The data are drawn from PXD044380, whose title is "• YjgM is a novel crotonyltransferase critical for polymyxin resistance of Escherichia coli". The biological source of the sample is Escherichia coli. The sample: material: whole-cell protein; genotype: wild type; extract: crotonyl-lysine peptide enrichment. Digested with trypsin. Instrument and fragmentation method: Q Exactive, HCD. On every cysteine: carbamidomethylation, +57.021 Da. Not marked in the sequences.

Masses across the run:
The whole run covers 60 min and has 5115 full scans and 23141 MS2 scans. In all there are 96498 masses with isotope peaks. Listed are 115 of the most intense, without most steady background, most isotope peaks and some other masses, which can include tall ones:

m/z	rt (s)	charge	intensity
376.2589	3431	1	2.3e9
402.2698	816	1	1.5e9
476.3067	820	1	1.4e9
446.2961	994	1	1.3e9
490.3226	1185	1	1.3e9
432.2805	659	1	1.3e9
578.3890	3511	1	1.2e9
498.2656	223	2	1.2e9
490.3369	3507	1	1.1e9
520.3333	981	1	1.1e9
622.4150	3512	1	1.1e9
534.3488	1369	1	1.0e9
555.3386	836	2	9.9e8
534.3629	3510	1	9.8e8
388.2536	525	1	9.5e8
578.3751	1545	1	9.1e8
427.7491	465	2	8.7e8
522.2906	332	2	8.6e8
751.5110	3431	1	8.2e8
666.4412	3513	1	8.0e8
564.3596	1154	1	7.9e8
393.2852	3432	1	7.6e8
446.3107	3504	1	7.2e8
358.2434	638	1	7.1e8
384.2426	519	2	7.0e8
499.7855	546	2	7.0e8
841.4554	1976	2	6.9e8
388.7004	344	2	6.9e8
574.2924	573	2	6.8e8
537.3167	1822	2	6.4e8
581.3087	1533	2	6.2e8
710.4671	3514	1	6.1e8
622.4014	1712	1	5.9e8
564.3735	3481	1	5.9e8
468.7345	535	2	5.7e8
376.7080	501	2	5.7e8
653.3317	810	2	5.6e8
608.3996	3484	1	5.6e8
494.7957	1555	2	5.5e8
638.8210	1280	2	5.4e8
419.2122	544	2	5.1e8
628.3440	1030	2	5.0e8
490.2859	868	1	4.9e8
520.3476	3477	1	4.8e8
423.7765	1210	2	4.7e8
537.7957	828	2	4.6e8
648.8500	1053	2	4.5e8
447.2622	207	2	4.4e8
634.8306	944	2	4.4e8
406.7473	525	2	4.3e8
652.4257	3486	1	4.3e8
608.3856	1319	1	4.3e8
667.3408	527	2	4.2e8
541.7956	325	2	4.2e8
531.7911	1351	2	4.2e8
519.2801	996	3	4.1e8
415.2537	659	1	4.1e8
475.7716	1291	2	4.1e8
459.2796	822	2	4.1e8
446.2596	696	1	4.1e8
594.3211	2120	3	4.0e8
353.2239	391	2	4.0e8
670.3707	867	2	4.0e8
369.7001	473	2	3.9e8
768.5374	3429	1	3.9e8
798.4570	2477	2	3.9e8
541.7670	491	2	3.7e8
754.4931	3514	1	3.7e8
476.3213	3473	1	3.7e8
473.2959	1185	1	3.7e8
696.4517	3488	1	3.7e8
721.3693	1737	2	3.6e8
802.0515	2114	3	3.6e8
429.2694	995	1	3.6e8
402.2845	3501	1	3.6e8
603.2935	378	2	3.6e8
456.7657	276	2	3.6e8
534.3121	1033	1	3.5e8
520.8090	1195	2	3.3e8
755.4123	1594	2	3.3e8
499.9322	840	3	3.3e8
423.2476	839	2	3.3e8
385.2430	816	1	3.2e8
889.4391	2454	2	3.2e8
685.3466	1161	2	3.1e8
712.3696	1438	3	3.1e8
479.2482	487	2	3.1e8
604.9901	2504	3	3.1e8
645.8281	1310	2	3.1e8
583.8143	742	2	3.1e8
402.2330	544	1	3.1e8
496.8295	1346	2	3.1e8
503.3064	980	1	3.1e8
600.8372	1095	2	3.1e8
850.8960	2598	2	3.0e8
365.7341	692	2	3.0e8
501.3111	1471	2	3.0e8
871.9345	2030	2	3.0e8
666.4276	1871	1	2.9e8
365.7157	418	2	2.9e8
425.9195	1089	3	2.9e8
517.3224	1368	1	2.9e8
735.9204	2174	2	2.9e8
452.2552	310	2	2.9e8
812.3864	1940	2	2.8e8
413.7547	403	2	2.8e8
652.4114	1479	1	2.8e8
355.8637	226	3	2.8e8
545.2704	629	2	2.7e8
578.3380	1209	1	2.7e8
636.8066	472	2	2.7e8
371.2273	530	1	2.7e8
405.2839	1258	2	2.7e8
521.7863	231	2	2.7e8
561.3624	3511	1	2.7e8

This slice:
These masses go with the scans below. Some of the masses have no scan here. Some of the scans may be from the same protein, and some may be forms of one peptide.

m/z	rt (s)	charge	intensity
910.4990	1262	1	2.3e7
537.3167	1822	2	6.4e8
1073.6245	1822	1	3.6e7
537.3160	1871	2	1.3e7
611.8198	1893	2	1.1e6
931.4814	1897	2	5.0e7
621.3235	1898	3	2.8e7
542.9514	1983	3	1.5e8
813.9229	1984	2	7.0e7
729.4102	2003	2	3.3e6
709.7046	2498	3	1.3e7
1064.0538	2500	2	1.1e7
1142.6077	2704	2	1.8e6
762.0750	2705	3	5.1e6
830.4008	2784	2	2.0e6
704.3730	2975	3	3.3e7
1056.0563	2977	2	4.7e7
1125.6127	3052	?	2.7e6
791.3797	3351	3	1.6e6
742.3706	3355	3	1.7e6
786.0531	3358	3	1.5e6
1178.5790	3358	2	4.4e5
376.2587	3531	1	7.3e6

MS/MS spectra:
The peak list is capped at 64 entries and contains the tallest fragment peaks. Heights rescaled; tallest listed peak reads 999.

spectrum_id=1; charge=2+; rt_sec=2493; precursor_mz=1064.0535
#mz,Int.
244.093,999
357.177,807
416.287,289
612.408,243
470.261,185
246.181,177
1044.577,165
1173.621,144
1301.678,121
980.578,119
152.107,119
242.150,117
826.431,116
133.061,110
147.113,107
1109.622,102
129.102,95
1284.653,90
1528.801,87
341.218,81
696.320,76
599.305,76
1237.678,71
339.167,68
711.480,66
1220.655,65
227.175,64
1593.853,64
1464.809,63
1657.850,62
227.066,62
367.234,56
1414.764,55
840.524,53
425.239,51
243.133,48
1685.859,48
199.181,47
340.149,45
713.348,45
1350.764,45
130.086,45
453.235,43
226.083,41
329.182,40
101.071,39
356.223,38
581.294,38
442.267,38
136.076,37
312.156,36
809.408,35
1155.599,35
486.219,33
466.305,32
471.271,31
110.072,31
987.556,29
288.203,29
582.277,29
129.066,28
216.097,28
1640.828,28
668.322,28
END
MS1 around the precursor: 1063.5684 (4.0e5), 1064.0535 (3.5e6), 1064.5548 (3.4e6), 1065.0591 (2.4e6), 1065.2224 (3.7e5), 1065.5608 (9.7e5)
Peak annotations:
ion	m/z
y1	147.113
y2	246.181
y4	416.287
y5	612.408
y6	711.480
y7	840.524
y8	987.556
y9	1044.577
y10	1173.621
y11	1301.678
y12	1414.764
y13	1528.801
y14	1657.850
b2	244.093
b3	357.177
b4	470.261
b5	599.305
b6	713.348
b7	826.431
y1-18	129.102
y1-17	130.086
y9-64	980.578
y10-64	1109.622
y10-18	1155.599
y11-64	1237.678
y11-17	1284.653
y12-64	1350.764
y13-64	1464.809
y14-64	1593.853
y14-17	1640.828
b2-18	226.083
b2-17	227.066
b3-18	339.167
b3-17	340.149
b4-17	453.235
b5-18	581.294
b5-17	582.277
b6-17	696.320
b7-17	809.408
a2	216.097
a3	329.182
a4	442.267
LL-28 internal	199.181
LL internal	227.175
QL internal	242.150
LE internal	243.133
K[Crotonyl]GI internal	367.234
EVK[Crotonyl] internal	425.239
VK[Crotonyl]GI internal	466.305
immonium Q	101.071
Shortlist:
- DQLLENLQEGM[Oxidation]EVK[Crotonyl]GIVK [confident, 99%]

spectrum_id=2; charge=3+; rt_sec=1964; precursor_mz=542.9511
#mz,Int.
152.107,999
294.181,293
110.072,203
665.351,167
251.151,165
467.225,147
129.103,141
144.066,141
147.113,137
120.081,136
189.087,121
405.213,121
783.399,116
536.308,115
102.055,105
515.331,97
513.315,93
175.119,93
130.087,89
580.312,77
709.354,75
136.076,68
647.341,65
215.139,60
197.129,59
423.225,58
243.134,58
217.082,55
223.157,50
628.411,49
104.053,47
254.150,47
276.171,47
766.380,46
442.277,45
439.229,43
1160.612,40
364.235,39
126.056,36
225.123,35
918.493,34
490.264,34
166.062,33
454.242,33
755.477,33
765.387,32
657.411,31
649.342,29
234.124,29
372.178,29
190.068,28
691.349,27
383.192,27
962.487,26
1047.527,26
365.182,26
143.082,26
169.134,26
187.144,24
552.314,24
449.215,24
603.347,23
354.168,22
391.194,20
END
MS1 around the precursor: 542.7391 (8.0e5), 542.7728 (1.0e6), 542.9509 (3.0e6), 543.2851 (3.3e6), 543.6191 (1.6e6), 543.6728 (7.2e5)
Peak annotations:
ion	m/z
y1	147.113
y2	294.181
y3	423.225
y4	536.308
y5	665.351
y7	918.493
y8	1047.527
y9	1160.612
y10^2	649.342
b2	217.082
b4	467.225
b5	580.312
b6	709.354
b7	766.380
b8	962.487
y1-18	129.103
y1-17	130.087
y2-18	276.171
y3-18	405.213
y5-18	647.341
b4-18	449.215
b6-18	691.349
a2	189.087
a4	439.229
a5	552.314
TL-28 internal	187.144
TL-18 internal	197.129
TL internal	215.139
LH-28 internal	223.157
LE-18 internal	225.123
LE internal	243.134
LH internal	251.151
GK[Crotonyl] internal	254.150
ELE-18 internal	354.168
LHL internal	364.235
EGK[Crotonyl]-18 internal	365.182
ELE internal	372.178
EGK[Crotonyl] internal	383.192
immonium E	102.055
immonium H	110.072
immonium F	120.081
Shortlist:
- DTLHLEGK[Crotonyl]ELEFK [confident, 99%]

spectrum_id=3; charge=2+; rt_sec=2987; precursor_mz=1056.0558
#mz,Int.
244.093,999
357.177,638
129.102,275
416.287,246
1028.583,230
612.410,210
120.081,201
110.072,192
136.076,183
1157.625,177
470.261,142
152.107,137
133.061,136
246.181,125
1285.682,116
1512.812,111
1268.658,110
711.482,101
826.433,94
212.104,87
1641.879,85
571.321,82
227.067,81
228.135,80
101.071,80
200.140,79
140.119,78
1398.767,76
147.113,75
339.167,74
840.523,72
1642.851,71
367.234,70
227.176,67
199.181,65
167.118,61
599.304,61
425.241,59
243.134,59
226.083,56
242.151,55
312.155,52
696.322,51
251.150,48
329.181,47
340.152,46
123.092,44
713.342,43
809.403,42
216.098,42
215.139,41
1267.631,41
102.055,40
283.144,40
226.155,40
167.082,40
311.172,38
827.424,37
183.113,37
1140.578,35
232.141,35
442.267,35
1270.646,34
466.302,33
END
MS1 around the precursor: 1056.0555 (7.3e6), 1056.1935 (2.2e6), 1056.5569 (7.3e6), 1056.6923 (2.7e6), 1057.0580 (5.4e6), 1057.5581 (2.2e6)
Compared with scan 1, the neutral mass is about 16.00 Da lighter. The peaks in common include that scan's b6, b7, y1, y2, y4, y5, y6 and y7. Moved by the same mass: that scan's y9 to 1028.583, y10 to 1157.625, y11 to 1285.682, y12 to 1398.767, y13 to 1512.812.
Peak annotations:
ion	m/z
y1	147.113
y2	246.181
y4	416.287
y5	612.410
y6	711.482
y7	840.523
y9	1028.583
y10	1157.625
y11	1285.682
y12	1398.767
y13	1512.812
b2	244.093
b3	357.177
b4	470.261
b5	599.304
b6	713.342
b7	826.433
y1-18	129.102
y11-17	1268.658
b2-18	226.083
b2-17	227.067
b3-18	339.167
b3-17	340.152
b6-17	696.322
b7-17	809.403
a2	216.098
a3	329.181
a4	442.267
LL-28 internal	199.181
NL-28 internal	200.140
LE-28 internal	215.139
LL internal	227.176
NL internal	228.135
QL internal	242.151
LE internal	243.134
K[Crotonyl]GI internal	367.234
EVK[Crotonyl] internal	425.241
VK[Crotonyl]GI internal	466.302
immonium Q	101.071
immonium E	102.055
Shortlist:
- DQLLENLQEGMEVK[Crotonyl]GIVK [confident, 99%]

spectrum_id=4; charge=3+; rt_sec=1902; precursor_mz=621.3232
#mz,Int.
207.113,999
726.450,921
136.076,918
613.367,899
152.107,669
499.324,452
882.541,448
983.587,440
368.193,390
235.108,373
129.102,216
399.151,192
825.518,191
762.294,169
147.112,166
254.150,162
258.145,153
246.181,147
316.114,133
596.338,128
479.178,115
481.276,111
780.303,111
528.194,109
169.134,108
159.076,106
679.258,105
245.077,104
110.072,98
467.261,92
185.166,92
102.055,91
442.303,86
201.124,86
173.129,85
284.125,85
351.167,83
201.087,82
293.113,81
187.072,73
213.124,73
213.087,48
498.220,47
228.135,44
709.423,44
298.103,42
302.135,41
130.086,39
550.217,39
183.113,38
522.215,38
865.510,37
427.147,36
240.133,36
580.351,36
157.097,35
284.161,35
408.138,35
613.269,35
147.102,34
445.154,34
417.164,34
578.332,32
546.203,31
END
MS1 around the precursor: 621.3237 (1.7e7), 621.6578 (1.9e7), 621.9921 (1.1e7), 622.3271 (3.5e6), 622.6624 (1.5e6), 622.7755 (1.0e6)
Peak annotations:
ion	m/z
y1	147.112
y2	246.181
y3	442.303
y4	499.324
y5	613.367
y6	726.450
y7	825.518
y8	882.541
y9	983.587
b2	235.108
b4	479.178
b5	550.217
b6	679.258
b7	780.303
y1-18	129.102
y1-17	130.086
y5-17	596.338
y6-17	709.423
y8-17	865.510
b7-18	762.294
a2	207.113
GV internal	157.097
TG internal	159.076
TV-28 internal	173.129
TV-18 internal	183.113
DA internal	187.072
AE internal	201.087
TV internal	201.124
IN internal	228.135
VTG-18 internal	240.133
ED internal	245.077
GK[Crotonyl] internal	254.150
VTG internal	258.145
AET-18 internal	284.125
YE internal	293.113
EDA-18 internal	298.103
AET internal	302.135
EDA internal	316.114
NGK[Crotonyl] internal	368.193
YED internal	408.138
DAET internal	417.164
EDAE internal	445.154
NGK[Crotonyl]V internal	467.261
INGK[Crotonyl] internal	481.276
immonium E	102.055
immonium Y	136.076
Shortlist:
- AYEDAETVTGVINGK[Crotonyl]VK [confident, 99%]

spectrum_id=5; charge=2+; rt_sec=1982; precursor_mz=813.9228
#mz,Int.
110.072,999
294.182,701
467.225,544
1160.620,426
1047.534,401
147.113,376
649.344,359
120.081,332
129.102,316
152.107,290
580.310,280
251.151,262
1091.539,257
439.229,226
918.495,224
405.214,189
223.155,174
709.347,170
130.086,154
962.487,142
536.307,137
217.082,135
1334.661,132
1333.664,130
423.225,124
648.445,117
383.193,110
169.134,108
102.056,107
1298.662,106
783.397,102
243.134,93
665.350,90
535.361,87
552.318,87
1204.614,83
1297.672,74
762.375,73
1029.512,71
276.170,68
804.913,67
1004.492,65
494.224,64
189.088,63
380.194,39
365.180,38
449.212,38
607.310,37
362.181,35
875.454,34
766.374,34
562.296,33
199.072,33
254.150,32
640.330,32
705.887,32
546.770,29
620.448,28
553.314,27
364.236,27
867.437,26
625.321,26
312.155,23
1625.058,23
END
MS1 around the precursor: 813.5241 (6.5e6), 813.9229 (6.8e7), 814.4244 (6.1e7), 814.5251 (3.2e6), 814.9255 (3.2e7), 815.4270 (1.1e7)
Same neutral mass as scan 2, at another charge and at about the same time. Shared peaks include that scan's y2, y3, y4, y5, y7, y8, y9 and y10^2.
Peak annotations:
ion	m/z
y1	147.113
y2	294.182
y3	423.225
y4	536.307
y5	665.350
y7	918.495
y8	1047.534
y9	1160.620
y10	1297.672
y10^2	649.344
y11^2	705.887
b2	217.082
b4	467.225
b5	580.310
b6	709.347
b7	766.374
b8	962.487
b9	1091.539
b10	1204.614
b11	1333.664
y1-18	129.102
y1-17	130.086
y2-18	276.170
y3-18	405.214
y10-18^2	640.330
b2-18	199.072
b3-18	312.155
b4-18	449.212
b5-18	562.296
a2	189.088
a4	439.229
a5	552.318
precursor-18^2	804.913
LH-28 internal	223.155
LE internal	243.134
LH internal	251.151
GK[Crotonyl] internal	254.150
HLE-18 internal	362.181
LHL internal	364.236
EGK[Crotonyl]-18 internal	365.180
HLE internal	380.194
EGK[Crotonyl] internal	383.193
immonium E	102.056
immonium H	110.072
immonium F	120.081
b11 iso1	1334.661
Shortlist:
- DTLHLEGK[Crotonyl]ELEFK [confident, 99%]

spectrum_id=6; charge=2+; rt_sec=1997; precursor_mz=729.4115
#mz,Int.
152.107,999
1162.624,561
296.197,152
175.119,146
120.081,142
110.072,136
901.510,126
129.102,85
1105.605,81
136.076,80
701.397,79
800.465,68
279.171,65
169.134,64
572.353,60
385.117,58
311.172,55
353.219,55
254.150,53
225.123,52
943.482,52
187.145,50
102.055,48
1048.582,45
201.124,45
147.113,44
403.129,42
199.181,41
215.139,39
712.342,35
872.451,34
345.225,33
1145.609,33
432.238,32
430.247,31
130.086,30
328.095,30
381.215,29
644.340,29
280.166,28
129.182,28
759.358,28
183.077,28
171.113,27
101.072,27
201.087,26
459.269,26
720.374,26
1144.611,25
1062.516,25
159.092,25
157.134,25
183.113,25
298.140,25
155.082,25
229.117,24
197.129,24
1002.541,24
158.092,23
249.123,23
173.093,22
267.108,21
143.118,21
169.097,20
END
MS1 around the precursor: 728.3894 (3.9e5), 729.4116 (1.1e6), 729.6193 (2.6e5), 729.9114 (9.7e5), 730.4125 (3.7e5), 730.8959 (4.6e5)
Peak annotations:
ion	m/z
y1	175.119
y3	345.225
y4	459.269
y5	572.353
y6	701.397
y7	800.465
y8	901.510
y9	1048.582
y10	1105.605
y11	1162.624
b2	296.197
b3	353.219
y1-17	158.092
y11-18	1144.611
y11-17	1145.609
b2-17	279.171
K[Crotonyl]GG internal	311.172
immonium E	102.055
immonium F	120.081
Shortlist:
- VK[Crotonyl]GGFTVELNGIR [confident, 99%]

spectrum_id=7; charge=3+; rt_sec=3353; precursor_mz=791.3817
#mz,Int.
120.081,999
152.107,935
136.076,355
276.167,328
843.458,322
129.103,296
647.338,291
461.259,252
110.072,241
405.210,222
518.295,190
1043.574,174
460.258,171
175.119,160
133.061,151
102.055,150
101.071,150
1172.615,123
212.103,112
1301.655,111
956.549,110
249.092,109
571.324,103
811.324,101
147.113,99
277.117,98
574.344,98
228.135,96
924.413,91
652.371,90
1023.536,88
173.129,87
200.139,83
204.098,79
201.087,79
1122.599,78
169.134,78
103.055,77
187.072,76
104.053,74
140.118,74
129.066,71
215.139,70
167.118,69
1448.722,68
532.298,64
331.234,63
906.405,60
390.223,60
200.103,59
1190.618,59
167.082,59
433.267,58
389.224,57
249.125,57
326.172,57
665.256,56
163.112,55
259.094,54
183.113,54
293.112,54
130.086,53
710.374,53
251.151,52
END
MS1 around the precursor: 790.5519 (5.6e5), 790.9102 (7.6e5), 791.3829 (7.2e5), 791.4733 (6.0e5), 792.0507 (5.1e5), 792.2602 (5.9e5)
Peak annotations:
ion	m/z
y1	175.119
y2	276.167
y3	405.210
y4	518.295
y5	647.338
y6	843.458
y7	956.549
y8	1043.574
y9	1172.615
y10	1301.655
y11	1448.722
b2	249.092
b7	811.324
b8	924.413
b6-18	665.256
b8-18	906.405
AQ internal	200.103
FE-28 internal	249.125
EE internal	259.094
FE internal	277.117
K[Crotonyl]E internal	326.172
FAQL internal	460.258
immonium Q	101.071
immonium E	102.055
immonium M	104.053
immonium F	120.081
Shortlist:
- M[Oxidation]TESFAQLFEESLK[Crotonyl]EIETR [probable, 90%]

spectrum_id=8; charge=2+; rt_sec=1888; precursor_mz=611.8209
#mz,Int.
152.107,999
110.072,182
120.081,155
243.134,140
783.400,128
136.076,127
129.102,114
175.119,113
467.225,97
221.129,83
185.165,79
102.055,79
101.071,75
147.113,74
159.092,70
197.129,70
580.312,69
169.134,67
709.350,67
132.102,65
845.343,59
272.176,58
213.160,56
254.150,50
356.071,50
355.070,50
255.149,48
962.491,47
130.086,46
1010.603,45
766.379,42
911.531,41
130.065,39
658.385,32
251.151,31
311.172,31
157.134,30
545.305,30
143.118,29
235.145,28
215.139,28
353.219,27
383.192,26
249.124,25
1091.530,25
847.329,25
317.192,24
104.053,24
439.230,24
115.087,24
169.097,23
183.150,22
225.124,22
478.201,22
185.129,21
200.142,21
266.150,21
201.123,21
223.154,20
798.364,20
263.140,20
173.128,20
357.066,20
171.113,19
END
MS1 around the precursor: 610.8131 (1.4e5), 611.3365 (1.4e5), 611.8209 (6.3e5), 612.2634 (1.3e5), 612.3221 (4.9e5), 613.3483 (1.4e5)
Against scan 5, this peptide measures about 404.20 Da lighter. Shared peaks include scan 5's b4, b5, b6, b7, b8 and b9. Shifted by that mass: scan 5's y4 to 132.102 (y1 here).
Peak annotations:
ion	m/z
y1	132.102
b4	467.225
b5	580.312
b6	709.350
b7	766.379
b8	962.491
b9	1091.530
y2-18	243.134
y9-18^2	545.305
a4	439.230
immonium E	102.055
immonium H	110.072
Shortlist:
- DTLHLEGK[Crotonyl]EL [probable, 90%]

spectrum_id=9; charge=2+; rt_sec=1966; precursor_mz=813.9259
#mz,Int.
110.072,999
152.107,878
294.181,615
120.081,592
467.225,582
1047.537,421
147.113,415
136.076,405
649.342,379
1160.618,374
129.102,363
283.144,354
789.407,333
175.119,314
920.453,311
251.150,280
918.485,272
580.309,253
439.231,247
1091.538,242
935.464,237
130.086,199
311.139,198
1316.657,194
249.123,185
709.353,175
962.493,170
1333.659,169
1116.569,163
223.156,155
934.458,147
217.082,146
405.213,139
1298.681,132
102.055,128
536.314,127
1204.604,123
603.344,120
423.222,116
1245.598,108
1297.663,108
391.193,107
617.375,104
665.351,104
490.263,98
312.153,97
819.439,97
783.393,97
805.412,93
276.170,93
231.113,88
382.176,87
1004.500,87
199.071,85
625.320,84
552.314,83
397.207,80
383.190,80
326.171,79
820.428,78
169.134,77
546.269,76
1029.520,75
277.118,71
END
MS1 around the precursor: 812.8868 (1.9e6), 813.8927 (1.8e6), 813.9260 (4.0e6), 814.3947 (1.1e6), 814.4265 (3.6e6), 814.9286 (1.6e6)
The same neutral mass as scan 2, at another charge and at about the same time. Shared peaks include that scan's y2, y3, y4, y5, y7, y8, y9 and y10^2.
Peak annotations:
ion	m/z
y1	147.113
y2	294.181
y3	423.222
y4	536.314
y5	665.351
y7	918.485
y8	1047.537
y9	1160.618
y10^2	649.342
b2	217.082
b4	467.225
b5	580.309
b6	709.353
b8	962.493
b9	1091.538
b9^2	546.269
b11	1333.659
y1-18	129.102
y1-17	130.086
y2-18	276.170
y3-18	405.213
y8-18	1029.520
b2-18	199.071
b3-18	312.153
a4	439.231
a5	552.314
precursor-17^2	805.412
LH-28 internal	223.156
EF-28 internal	249.123
LH internal	251.150
EF internal	277.118
K[Crotonyl]E internal	326.171
EGK[Crotonyl] internal	383.190
immonium E	102.055
immonium H	110.072
immonium F	120.081
Shortlist:
- DTLHLEGK[Crotonyl]ELEFK [confident, 99%]

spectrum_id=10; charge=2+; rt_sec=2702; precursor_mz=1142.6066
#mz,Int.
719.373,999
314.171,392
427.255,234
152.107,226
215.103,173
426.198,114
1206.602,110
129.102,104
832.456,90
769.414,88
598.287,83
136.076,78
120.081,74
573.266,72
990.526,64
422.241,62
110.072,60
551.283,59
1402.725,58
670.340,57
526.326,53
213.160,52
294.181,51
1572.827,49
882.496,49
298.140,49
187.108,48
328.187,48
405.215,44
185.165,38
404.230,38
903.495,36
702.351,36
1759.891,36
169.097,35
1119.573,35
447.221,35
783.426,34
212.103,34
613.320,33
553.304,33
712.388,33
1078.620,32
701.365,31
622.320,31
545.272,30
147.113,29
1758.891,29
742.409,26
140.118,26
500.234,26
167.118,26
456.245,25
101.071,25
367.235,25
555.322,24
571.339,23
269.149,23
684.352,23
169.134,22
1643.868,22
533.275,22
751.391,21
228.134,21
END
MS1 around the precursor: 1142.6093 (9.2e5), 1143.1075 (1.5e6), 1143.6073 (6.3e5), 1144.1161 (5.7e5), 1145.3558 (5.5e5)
Peak annotations:
ion	m/z
y1	147.113
y2	294.181
y3	422.241
y4	551.283
y5	622.320
y6	719.373
y7	832.456
y8	903.495
y9	990.526
y10	1119.573
y11	1206.602
y12	1402.725
y14	1572.827
y15	1643.868
y16	1758.891
b2	215.103
b3	314.171
b4	427.255
b5	526.326
b7	712.388
b8	769.414
b9	882.496
b10	1078.620
b15^2	783.426
y1-18	129.102
y3-18	404.230
y3-17	405.215
y4-18	533.275
y6-18	701.365
y6-17	702.351
a2	187.108
PA internal	169.097
VL-28 internal	185.165
VL internal	213.160
PAE internal	298.140
LVD internal	328.187
GLK[Crotonyl] internal	367.235
PAEQ internal	426.198
K[Crotonyl]SES internal	500.234
PAEQF internal	573.266
immonium Q	101.071
immonium F	120.081
y16 iso1	1759.891
Shortlist:
- DVVLVDAGLK[Crotonyl]SESAIPAEQFK [confident, 99%]

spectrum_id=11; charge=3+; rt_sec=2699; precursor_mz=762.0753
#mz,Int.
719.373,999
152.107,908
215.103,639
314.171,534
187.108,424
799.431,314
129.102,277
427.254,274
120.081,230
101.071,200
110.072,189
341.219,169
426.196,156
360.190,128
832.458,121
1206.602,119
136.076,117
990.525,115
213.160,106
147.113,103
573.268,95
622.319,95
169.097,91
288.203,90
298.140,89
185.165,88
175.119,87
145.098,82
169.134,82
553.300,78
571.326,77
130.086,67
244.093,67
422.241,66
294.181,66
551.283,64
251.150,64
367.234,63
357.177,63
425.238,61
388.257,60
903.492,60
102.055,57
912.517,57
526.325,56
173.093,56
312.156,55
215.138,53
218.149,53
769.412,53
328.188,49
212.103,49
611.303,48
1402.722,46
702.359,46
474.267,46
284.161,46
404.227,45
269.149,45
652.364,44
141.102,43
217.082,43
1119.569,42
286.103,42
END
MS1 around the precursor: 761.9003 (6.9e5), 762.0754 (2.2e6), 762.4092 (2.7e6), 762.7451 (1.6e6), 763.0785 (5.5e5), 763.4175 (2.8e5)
The same neutral mass as scan 10, in a different charge state and at about the same time. Recurring here: that scan's y5, y6, y7, y8, y9, y10, y11 and y12.
Peak annotations:
ion	m/z
y1	147.113
y2	294.181
y3	422.241
y4	551.283
y5	622.319
y6	719.373
y6^2	360.190
y7	832.458
y8	903.492
y9	990.525
y10	1119.569
y11	1206.602
y12	1402.722
b2	215.103
b3	314.171
b4	427.254
b5	526.325
b8	769.412
y1-18	129.102
y1-17	130.086
y3-18	404.227
a2	187.108
PA-28 internal	141.102
PA internal	169.097
VL-28 internal	185.165
VL internal	213.160
SE internal	217.082
DAG internal	244.093
K[Crotonyl]S internal	284.161
PAE internal	298.140
LVD internal	328.188
DAGL internal	357.177
GLK[Crotonyl] internal	367.234
PAEQ internal	426.196
PAEQF internal	573.268
immonium Q	101.071
immonium E	102.055
immonium F	120.081
Shortlist:
- DVVLVDAGLK[Crotonyl]SESAIPAEQFK [confident, 99%]

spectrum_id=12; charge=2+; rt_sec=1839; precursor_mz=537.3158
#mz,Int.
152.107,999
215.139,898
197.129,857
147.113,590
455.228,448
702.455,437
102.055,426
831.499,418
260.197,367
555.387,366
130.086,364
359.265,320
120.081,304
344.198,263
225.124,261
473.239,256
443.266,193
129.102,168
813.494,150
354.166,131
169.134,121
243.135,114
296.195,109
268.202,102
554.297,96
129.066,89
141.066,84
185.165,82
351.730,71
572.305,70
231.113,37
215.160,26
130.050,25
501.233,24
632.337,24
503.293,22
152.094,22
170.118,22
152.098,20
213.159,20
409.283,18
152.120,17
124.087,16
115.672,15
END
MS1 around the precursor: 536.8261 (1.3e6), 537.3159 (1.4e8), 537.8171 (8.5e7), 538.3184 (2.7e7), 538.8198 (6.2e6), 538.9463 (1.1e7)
Peak annotations:
ion	m/z
y1	147.113
y2	260.197
y3	359.265
y4	555.387
y5	702.455
y5^2	351.730
y6	831.499
b2	243.135
y1-18	129.102
y1-17	130.086
y6-18	813.494
b2-18	225.124
b3-18	354.166
b4-18	501.233
a1	102.055
a2	215.139
VI-28 internal	185.165
VI internal	213.159
K[Crotonyl]V-28 internal	268.202
K[Crotonyl]V internal	296.195
FK[Crotonyl] internal	344.198
K[Crotonyl]VI internal	409.283
FK[Crotonyl]V internal	443.266
EFK[Crotonyl]-18 internal	455.228
EFK[Crotonyl] internal	473.239
EFK[Crotonyl]V internal	572.305
immonium F	120.081
Shortlist:
- ELEFK[Crotonyl]VIK [confident, 99%]

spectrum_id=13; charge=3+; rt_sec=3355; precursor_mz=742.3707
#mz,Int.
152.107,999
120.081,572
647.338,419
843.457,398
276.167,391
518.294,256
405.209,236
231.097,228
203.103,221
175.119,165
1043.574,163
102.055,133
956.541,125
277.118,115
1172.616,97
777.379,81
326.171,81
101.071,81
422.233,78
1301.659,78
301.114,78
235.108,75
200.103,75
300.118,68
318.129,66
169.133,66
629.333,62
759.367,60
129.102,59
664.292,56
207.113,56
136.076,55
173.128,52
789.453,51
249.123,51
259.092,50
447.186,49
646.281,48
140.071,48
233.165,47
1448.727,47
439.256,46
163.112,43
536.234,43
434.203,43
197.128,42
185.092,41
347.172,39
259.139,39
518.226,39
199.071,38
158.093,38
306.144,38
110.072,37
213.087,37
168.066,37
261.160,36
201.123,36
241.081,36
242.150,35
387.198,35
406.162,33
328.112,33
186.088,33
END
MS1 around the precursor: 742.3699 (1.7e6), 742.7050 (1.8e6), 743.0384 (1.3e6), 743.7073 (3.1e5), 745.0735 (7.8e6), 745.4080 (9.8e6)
Compared with scan 7, the neutral mass is about 147.03 Da lighter. The peaks in common include scan 7's y4, y5, y6, y7, y8, y9, y10 and y11. Moved by the same mass: that scan's b7 to 664.292 (b6 here), b8 to 777.379 (b7 here).
Peak annotations:
ion	m/z
y1	175.119
y2	276.167
y3	405.209
y4	518.294
y5	647.338
y6	843.457
y6^2	422.233
y7	956.541
y8	1043.574
y9	1172.616
y10	1301.659
y11	1448.727
b2	231.097
b3	318.129
b5	536.234
b6	664.292
b7	777.379
y1-17	158.093
y2-17	259.139
y3-18	387.198
b2-18	213.087
b3-18	300.118
b4-18	447.186
b5-18	518.226
b6-18	646.281
b7-18	759.367
a2	203.103
SL-28 internal	173.128
AQ internal	200.103
SL internal	201.123
SF-28 internal	207.113
LF-28 internal	233.165
SF internal	235.108
EE-18 internal	241.081
QL internal	242.150
FE-28 internal	249.123
EE internal	259.092
LF internal	261.160
FE internal	277.118
SFA internal	306.144
K[Crotonyl]E internal	326.171
FAQ internal	347.172
FEE internal	406.162
SFAQ internal	434.203
LK[Crotonyl]E internal	439.256
immonium Q	101.071
immonium E	102.055
immonium F	120.081
Shortlist:
- TESFAQLFEESLK[Crotonyl]EIETR [probable, 90%]

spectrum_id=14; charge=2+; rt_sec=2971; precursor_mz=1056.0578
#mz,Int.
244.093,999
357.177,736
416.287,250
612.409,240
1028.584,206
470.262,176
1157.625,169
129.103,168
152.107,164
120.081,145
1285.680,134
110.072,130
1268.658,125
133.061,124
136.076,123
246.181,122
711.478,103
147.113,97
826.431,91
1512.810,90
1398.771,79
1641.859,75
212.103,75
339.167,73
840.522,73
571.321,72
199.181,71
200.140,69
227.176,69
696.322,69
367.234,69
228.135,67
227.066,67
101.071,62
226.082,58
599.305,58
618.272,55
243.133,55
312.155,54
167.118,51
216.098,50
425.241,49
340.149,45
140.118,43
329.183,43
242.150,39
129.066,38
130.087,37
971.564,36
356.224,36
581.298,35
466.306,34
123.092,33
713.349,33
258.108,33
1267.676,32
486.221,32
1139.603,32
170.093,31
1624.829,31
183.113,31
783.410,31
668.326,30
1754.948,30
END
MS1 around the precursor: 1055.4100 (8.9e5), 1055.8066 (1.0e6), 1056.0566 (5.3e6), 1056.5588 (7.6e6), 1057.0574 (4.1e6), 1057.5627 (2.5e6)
Same precursor as scan 3 and at about the same time. Shared peaks include that scan's y5, y6, y7, y9, y10, y11, y12 and y13.
Peak annotations:
ion	m/z
y1	147.113
y2	246.181
y4	416.287
y5	612.409
y6	711.478
y7	840.522
y8	971.564
y9	1028.584
y10	1157.625
y11	1285.680
y12	1398.771
y13	1512.810
y14	1641.859
y15	1754.948
b2	244.093
b3	357.177
b4	470.262
b5	599.305
b6	713.349
b7	826.431
y1-18	129.103
y1-17	130.087
y11-18	1267.676
y11-17	1268.658
y14-17	1624.829
b2-18	226.082
b2-17	227.066
b3-18	339.167
b3-17	340.149
b5-18	581.298
b6-17	696.322
a2	216.098
a3	329.183
LL-28 internal	199.181
NL-28 internal	200.140
LL internal	227.176
NL internal	228.135
QL internal	242.150
LE internal	243.133
QE internal	258.108
K[Crotonyl]GI internal	367.234
EVK[Crotonyl] internal	425.241
VK[Crotonyl]GI internal	466.306
immonium Q	101.071
Shortlist:
- DQLLENLQEGMEVK[Crotonyl]GIVK [confident, 99%]

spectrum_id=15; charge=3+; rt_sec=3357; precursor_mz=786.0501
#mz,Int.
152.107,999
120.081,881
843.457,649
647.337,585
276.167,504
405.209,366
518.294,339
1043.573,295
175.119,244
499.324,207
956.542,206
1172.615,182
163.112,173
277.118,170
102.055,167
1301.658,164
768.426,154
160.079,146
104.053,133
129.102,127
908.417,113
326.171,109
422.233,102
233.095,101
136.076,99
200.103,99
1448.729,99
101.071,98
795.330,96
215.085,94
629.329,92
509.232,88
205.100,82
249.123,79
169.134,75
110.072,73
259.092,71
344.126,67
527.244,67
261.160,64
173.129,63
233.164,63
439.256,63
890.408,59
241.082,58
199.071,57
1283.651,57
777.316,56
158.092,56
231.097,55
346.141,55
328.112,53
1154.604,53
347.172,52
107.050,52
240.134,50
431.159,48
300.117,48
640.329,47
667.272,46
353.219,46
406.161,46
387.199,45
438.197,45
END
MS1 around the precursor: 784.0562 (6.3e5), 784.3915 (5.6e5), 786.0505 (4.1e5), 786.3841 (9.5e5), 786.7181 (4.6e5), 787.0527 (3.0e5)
Against scan 7, the neutral mass is about 15.99 Da lighter. Shared peaks include scan 7's y4, y5, y6, y7, y8, y9, y10 and y11. Shifted by that mass: that scan's b2 to 233.095, b7 to 795.330, b8 to 908.417.
Peak annotations:
ion	m/z
y1	175.119
y2	276.167
y3	405.209
y4	518.294
y5	647.337
y6	843.457
y6^2	422.233
y7	956.542
y8	1043.573
y9	1172.615
y10	1301.658
y11	1448.729
b2	233.095
b6	667.272
b7	795.330
b8	908.417
y1-17	158.092
y3-18	387.199
y5-18	629.329
y9-18	1154.604
y10-18	1283.651
b2-18	215.085
b3-18	344.126
b4-18	431.159
b7-18	777.316
b8-18	890.408
a2	205.100
AQ internal	200.103
TE internal	231.097
LF-28 internal	233.164
EE-18 internal	241.082
FE-28 internal	249.123
EE internal	259.092
LF internal	261.160
FE internal	277.118
K[Crotonyl]E internal	326.171
FAQ internal	347.172
FEE internal	406.161
LK[Crotonyl]E internal	439.256
immonium Q	101.071
immonium E	102.055
immonium M	104.053
immonium F	120.081
Shortlist:
- MTESFAQLFEESLK[Crotonyl]EIETR [probable, 90%]

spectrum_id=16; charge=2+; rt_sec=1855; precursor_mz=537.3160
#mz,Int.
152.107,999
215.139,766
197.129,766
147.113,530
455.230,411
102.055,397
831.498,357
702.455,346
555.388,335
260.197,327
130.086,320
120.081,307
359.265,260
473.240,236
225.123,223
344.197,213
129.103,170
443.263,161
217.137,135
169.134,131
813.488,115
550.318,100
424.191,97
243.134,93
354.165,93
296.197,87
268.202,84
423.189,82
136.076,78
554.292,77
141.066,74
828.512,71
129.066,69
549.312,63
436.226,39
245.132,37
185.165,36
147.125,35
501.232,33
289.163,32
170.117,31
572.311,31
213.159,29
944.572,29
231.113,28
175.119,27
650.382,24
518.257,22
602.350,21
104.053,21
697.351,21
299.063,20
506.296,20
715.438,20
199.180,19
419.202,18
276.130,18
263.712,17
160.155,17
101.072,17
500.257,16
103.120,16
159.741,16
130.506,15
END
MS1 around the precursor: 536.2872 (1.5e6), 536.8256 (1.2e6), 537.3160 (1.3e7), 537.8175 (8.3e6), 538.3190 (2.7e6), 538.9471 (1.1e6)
Same precursor as scan 12 and at about the same time. Shared peaks include that scan's b2, y1, y2, y3, y4, y5 and y6.
Peak annotations:
ion	m/z
y1	147.113
y2	260.197
y3	359.265
y4	555.388
y5	702.455
y6	831.498
b2	243.134
y1-18	129.103
y1-17	130.086
y6-18	813.488
b2-18	225.123
b3-18	354.165
b4-18	501.232
b5-18	697.351
a1	102.055
a2	215.139
VI-28 internal	185.165
VI internal	213.159
K[Crotonyl]V-28 internal	268.202
K[Crotonyl]V internal	296.197
FK[Crotonyl] internal	344.197
FK[Crotonyl]V internal	443.263
EFK[Crotonyl]-18 internal	455.230
EFK[Crotonyl] internal	473.240
EFK[Crotonyl]V internal	572.311
immonium F	120.081
Shortlist:
- ELEFK[Crotonyl]VIK [confident, 99%]

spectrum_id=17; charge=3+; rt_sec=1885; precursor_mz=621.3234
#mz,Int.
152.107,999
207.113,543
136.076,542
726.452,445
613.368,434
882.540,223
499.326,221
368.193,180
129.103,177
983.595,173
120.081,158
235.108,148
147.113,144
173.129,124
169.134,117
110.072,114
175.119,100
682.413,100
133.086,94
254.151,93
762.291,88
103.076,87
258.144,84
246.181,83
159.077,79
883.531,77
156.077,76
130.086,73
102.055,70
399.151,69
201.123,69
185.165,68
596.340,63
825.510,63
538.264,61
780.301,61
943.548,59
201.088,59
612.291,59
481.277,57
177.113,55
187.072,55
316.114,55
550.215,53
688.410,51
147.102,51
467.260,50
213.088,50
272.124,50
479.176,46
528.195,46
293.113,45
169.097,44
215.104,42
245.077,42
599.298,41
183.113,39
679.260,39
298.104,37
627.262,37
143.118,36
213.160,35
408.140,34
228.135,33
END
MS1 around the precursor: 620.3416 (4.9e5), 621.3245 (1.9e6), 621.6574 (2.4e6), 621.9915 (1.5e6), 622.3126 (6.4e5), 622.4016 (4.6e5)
Same precursor as scan 4 and at about the same time. Shared peaks include scan 4's y1, y2, y4, y5, y6, y7, y8 and y9.
Peak annotations:
ion	m/z
y1	147.113
y2	246.181
y4	499.326
y5	613.368
y6	726.452
y7	825.510
y8	882.540
y9	983.595
b2	235.108
b4	479.176
b5	550.215
b6	679.260
b7	780.301
y1-18	129.103
y1-17	130.086
y5-17	596.340
b7-18	762.291
a2	207.113
TG internal	159.077
TV-28 internal	173.129
TV-18 internal	183.113
VI-28 internal	185.165
DA internal	187.072
AE internal	201.088
TV internal	201.123
VI internal	213.160
IN internal	228.135
ED internal	245.077
GK[Crotonyl] internal	254.151
VTG internal	258.144
YE internal	293.113
EDA-18 internal	298.104
EDA internal	316.114
NGK[Crotonyl] internal	368.193
YED internal	408.140
NGK[Crotonyl]V internal	467.260
INGK[Crotonyl] internal	481.277
immonium E	102.055
immonium Y	136.076
Shortlist:
- AYEDAETVTGVINGK[Crotonyl]VK [confident, 99%]

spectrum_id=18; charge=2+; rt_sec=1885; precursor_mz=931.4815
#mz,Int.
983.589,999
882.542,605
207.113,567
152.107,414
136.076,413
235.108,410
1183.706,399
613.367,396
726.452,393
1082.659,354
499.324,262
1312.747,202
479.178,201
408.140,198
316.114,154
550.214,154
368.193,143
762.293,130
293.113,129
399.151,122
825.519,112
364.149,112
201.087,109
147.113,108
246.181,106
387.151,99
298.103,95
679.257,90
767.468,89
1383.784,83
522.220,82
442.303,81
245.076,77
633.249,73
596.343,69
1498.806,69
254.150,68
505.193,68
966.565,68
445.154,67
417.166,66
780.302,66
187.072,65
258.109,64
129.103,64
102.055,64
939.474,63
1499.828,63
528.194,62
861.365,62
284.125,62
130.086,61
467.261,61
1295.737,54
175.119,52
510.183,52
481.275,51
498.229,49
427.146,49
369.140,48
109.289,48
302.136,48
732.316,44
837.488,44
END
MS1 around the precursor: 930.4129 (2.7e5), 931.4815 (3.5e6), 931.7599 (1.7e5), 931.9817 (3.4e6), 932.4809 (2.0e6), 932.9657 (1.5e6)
The same neutral mass as scan 17, in a different charge state and at about the same time. The peaks in common include scan 17's y1, y2, y4, y5, y6, y7, y8 and y9.
Peak annotations:
ion	m/z
y1	147.113
y2	246.181
y3	442.303
y4	499.324
y5	613.367
y6	726.452
y7	825.519
y8	882.542
y9	983.589
y10	1082.659
y11	1183.706
y12	1312.747
y13	1383.784
y14	1498.806
b2	235.108
b3	364.149
b4	479.178
b5	550.214
b6	679.257
b7	780.302
y1-18	129.103
y1-17	130.086
y5-17	596.343
y9-17	966.565
b7-18	762.293
b8-18	861.365
a2	207.113
a5	522.220
DA internal	187.072
AE internal	201.087
ED internal	245.076
GK[Crotonyl] internal	254.150
AET-18 internal	284.125
YE internal	293.113
EDA-18 internal	298.103
AET internal	302.136
EDA internal	316.114
NGK[Crotonyl] internal	368.193
YED internal	408.140
EDAE internal	445.154
NGK[Crotonyl]V internal	467.261
INGK[Crotonyl] internal	481.275
immonium E	102.055
immonium Y	136.076
Shortlist:
- AYEDAETVTGVINGK[Crotonyl]VK [confident, 99%]

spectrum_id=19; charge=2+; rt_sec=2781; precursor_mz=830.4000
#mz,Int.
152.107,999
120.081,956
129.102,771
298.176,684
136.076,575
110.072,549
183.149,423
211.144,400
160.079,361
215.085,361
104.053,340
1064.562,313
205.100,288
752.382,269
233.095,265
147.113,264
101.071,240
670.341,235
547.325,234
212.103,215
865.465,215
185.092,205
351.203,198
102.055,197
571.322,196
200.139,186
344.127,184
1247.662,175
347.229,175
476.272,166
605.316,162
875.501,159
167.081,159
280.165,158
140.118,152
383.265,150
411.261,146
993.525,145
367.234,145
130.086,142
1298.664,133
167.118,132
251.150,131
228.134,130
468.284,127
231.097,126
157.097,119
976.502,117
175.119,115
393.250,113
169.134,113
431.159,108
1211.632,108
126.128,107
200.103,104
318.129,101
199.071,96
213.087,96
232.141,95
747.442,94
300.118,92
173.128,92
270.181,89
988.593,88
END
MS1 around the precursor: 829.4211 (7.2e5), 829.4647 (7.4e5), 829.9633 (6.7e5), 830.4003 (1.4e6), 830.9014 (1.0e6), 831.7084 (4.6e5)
Against scan 15, this peptide measures about 696.34 Da lighter. The peaks in common include scan 15's b2. Moved by the same mass: scan 15's y6 to 147.113 (y1 here), y8 to 347.229 (y3 here), y9 to 476.272 (y4 here), y10 to 605.316 (y5 here), y11 to 752.382 (y6 here).
Peak annotations:
ion	m/z
y1	147.113
y3	347.229
y4	476.272
y5	605.316
y6	752.382
y7	865.465
y8	993.525
y9	1064.562
y10	1211.632
y11	1298.664
b2	233.095
y1-18	129.102
y1-17	130.086
y8-17	976.502
b2-18	215.085
b3-18	344.127
b4-18	431.159
a2	205.100
TES-18 internal	300.118
TES internal	318.129
immonium Q	101.071
immonium E	102.055
immonium M	104.053
immonium F	120.081
Shortlist:
- MTESFAQLFEESLK [confident, 99%]

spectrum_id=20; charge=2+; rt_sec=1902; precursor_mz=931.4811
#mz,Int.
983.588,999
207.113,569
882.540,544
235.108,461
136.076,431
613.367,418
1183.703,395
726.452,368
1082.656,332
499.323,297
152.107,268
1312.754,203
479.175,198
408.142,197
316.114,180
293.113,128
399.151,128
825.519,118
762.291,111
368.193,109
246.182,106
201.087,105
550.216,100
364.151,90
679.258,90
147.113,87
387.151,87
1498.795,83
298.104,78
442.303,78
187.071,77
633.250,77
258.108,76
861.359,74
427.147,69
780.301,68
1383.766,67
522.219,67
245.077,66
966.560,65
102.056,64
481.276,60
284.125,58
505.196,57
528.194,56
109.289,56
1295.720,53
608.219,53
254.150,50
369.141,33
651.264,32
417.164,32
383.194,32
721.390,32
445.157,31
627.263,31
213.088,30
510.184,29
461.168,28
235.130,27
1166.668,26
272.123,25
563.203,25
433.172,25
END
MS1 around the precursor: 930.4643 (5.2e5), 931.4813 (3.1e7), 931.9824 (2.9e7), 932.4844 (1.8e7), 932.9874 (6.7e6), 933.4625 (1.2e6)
The same neutral mass as scan 4, at another charge and at about the same time. The peaks in common include that scan's y2, y3, y4, y5, y6, y7, y8 and y9.
Peak annotations:
ion	m/z
y1	147.113
y2	246.182
y3	442.303
y4	499.323
y5	613.367
y6	726.452
y7	825.519
y8	882.540
y9	983.588
y10	1082.656
y11	1183.703
y12	1312.754
b2	235.108
b3	364.151
b4	479.175
b5	550.216
b6	679.258
b7	780.301
y9-17	966.560
y11-17	1166.668
y12-17	1295.720
b4-18	461.168
b7-18	762.291
b8-18	861.359
a2	207.113
a5	522.219
a6	651.264
DA internal	187.071
AE internal	201.087
ED internal	245.077
GK[Crotonyl] internal	254.150
YE internal	293.113
EDA-18 internal	298.104
EDA internal	316.114
NGK[Crotonyl] internal	368.193
YED internal	408.142
DAET internal	417.164
EDAE internal	445.157
INGK[Crotonyl] internal	481.276
immonium E	102.056
immonium Y	136.076
Shortlist:
- AYEDAETVTGVINGK[Crotonyl]VK [confident, 99%]

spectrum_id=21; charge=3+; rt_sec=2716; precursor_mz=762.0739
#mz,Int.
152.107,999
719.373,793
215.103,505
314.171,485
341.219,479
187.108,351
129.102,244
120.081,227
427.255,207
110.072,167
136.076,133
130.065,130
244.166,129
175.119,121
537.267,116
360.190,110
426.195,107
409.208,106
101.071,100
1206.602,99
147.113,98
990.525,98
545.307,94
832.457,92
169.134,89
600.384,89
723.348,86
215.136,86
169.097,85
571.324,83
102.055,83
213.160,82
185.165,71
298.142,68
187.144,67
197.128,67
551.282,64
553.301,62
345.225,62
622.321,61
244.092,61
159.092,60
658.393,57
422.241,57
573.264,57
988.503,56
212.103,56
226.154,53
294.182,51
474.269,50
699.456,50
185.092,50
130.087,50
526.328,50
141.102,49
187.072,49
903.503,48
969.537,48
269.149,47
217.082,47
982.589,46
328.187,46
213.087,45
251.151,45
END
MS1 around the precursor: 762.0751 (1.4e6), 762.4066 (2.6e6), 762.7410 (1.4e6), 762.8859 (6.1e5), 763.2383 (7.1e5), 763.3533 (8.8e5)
Same neutral mass as scan 10, at another charge and at about the same time. Recurring here: that scan's y3, y4, y5, y6, y7, y8, y9 and y11.
Peak annotations:
ion	m/z
y1	147.113
y2	294.182
y3	422.241
y4	551.282
y5	622.321
y6	719.373
y6^2	360.190
y7	832.457
y8	903.503
y9	990.525
y11	1206.602
b2	215.103
b3	314.171
b4	427.255
b5	526.328
y1-18	129.102
y1-17	130.087
a2	187.108
PA-28 internal	141.102
PA internal	169.097
VL-28 internal	185.165
DA internal	187.072
VL internal	213.160
SE internal	217.082
DAG internal	244.092
PAE internal	298.142
LVD internal	328.187
PAEQF internal	573.264
immonium Q	101.071
immonium E	102.055
immonium F	120.081
Shortlist:
- DVVLVDAGLK[Crotonyl]SESAIPAEQFK [confident, 99%]

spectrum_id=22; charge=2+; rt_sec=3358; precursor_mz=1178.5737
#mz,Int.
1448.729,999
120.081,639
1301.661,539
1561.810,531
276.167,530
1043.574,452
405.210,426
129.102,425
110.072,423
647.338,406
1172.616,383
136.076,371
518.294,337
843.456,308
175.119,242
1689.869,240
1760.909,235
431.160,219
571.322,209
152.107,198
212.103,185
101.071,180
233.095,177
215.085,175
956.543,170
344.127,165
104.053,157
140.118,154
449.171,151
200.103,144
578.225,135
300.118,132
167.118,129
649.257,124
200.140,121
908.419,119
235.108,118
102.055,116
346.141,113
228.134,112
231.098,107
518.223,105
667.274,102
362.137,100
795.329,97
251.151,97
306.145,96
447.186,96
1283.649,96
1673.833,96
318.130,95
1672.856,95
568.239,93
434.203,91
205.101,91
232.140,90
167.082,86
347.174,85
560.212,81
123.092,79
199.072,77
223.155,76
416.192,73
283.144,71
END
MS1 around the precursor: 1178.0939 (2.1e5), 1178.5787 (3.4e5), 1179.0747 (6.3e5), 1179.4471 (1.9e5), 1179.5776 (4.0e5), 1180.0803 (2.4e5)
Same neutral mass as scan 15, at another charge and at about the same time. The peaks in common include that scan's y4, y5, y6, y7, y8, y9, y10 and y11.
Peak annotations:
ion	m/z
y1	175.119
y2	276.167
y3	405.210
y4	518.294
y5	647.338
y6	843.456
y7	956.543
y8	1043.574
y9	1172.616
y10	1301.661
y11	1448.729
y12	1561.810
y13	1689.869
y14	1760.909
b2	233.095
b3	362.137
b4	449.171
b6	667.274
b7	795.329
b8	908.419
y10-18	1283.649
y13-17	1672.856
b2-18	215.085
b3-18	344.127
b4-18	431.160
b5-18	578.225
a2	205.101
AQ internal	200.103
TE internal	231.098
SF internal	235.108
TES-18 internal	300.118
SFA internal	306.145
TES internal	318.130
FAQ internal	347.174
SFAQ internal	434.203
immonium Q	101.071
immonium E	102.055
immonium M	104.053
immonium F	120.081
Shortlist:
- MTESFAQLFEESLK[Crotonyl]EIETR [probable, 90%]

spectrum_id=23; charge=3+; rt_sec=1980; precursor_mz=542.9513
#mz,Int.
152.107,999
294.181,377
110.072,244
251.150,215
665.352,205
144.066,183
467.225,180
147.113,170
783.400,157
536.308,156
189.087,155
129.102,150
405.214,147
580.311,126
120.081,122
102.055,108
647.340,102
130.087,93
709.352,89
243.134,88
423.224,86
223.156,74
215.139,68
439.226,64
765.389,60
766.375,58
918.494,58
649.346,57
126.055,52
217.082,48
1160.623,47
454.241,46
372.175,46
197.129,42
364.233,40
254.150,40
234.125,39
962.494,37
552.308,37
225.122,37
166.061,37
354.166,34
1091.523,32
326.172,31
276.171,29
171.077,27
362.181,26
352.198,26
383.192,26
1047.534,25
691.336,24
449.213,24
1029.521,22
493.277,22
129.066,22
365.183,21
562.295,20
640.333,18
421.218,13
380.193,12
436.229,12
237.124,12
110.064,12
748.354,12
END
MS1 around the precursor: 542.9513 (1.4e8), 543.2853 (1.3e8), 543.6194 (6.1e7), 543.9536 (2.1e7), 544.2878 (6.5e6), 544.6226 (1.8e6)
The same precursor as scan 2 and at about the same time. The peaks in common include scan 2's y2, y3, y4, y5, y7, y8, y9 and y10^2.
Peak annotations:
ion	m/z
y1	147.113
y2	294.181
y3	423.224
y4	536.308
y5	665.352
y7	918.494
y8	1047.534
y9	1160.623
y10^2	649.346
b2	217.082
b4	467.225
b5	580.311
b6	709.352
b7	766.375
b8	962.494
y1-18	129.102
y1-17	130.087
y2-18	276.171
y3-18	405.214
y5-18	647.340
y8-18	1029.521
y10-18^2	640.333
b4-18	449.213
b5-18	562.295
b6-18	691.336
a2	189.087
TL-18 internal	197.129
TL internal	215.139
LH-28 internal	223.156
LE-18 internal	225.122
LE internal	243.134
LH internal	251.150
GK[Crotonyl] internal	254.150
K[Crotonyl]E internal	326.172
TLH internal	352.198
ELE-18 internal	354.166
HLE-18 internal	362.181
LHL internal	364.233
EGK[Crotonyl]-18 internal	365.183
ELE internal	372.175
HLE internal	380.193
EGK[Crotonyl] internal	383.192
LHLE internal	493.277
immonium E	102.055
immonium H	110.072
immonium F	120.081
Shortlist:
- DTLHLEGK[Crotonyl]ELEFK [confident, 99%]

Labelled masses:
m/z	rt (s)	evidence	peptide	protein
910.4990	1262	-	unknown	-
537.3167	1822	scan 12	ELEFK[Crotonyl]VIK	rpsA
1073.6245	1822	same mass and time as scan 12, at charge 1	ELEFK[Crotonyl]VIK	rpsA
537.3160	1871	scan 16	ELEFK[Crotonyl]VIK	rpsA
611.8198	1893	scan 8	DTLHLEGK[Crotonyl]EL	rpsA
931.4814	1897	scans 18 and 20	AYEDAETVTGVINGK[Crotonyl]VK	rpsA
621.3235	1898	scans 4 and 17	AYEDAETVTGVINGK[Crotonyl]VK	rpsA
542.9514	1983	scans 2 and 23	DTLHLEGK[Crotonyl]ELEFK	rpsA
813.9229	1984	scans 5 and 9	DTLHLEGK[Crotonyl]ELEFK	rpsA
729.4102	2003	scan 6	VK[Crotonyl]GGFTVELNGIR	rpsA
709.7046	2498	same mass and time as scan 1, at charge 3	DQLLENLQEGM[Oxidation]EVK[Crotonyl]GIVK	rpsA
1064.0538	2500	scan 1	DQLLENLQEGM[Oxidation]EVK[Crotonyl]GIVK	rpsA
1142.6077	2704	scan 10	DVVLVDAGLK[Crotonyl]SESAIPAEQFK	rpsA
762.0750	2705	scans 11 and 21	DVVLVDAGLK[Crotonyl]SESAIPAEQFK	rpsA
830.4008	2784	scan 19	MTESFAQLFEESLK	rpsA
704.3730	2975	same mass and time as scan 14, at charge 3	DQLLENLQEGMEVK[Crotonyl]GIVK	rpsA
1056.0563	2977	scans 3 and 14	DQLLENLQEGMEVK[Crotonyl]GIVK	rpsA
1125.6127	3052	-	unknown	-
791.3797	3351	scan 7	M[Oxidation]TESFAQLFEESLK[Crotonyl]EIETR	rpsA
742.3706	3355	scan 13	TESFAQLFEESLK[Crotonyl]EIETR	rpsA
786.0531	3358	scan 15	MTESFAQLFEESLK[Crotonyl]EIETR	rpsA
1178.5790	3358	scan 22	MTESFAQLFEESLK[Crotonyl]EIETR	rpsA
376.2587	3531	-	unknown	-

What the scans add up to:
- Scans 1, 2, 3, 4, 5, 6, 7, 8, 9, 10, 11, 12, 13, 14, 15, 16, 17, 18, 19, 20, 21, 22 and 23: 10 peptides of Small ribosomal subunit protein bS1 (rpsA, P0AG69). These scans cover residues 1-19, 34-54, 101-128, 143-158 and 183-200 of its 557 residues.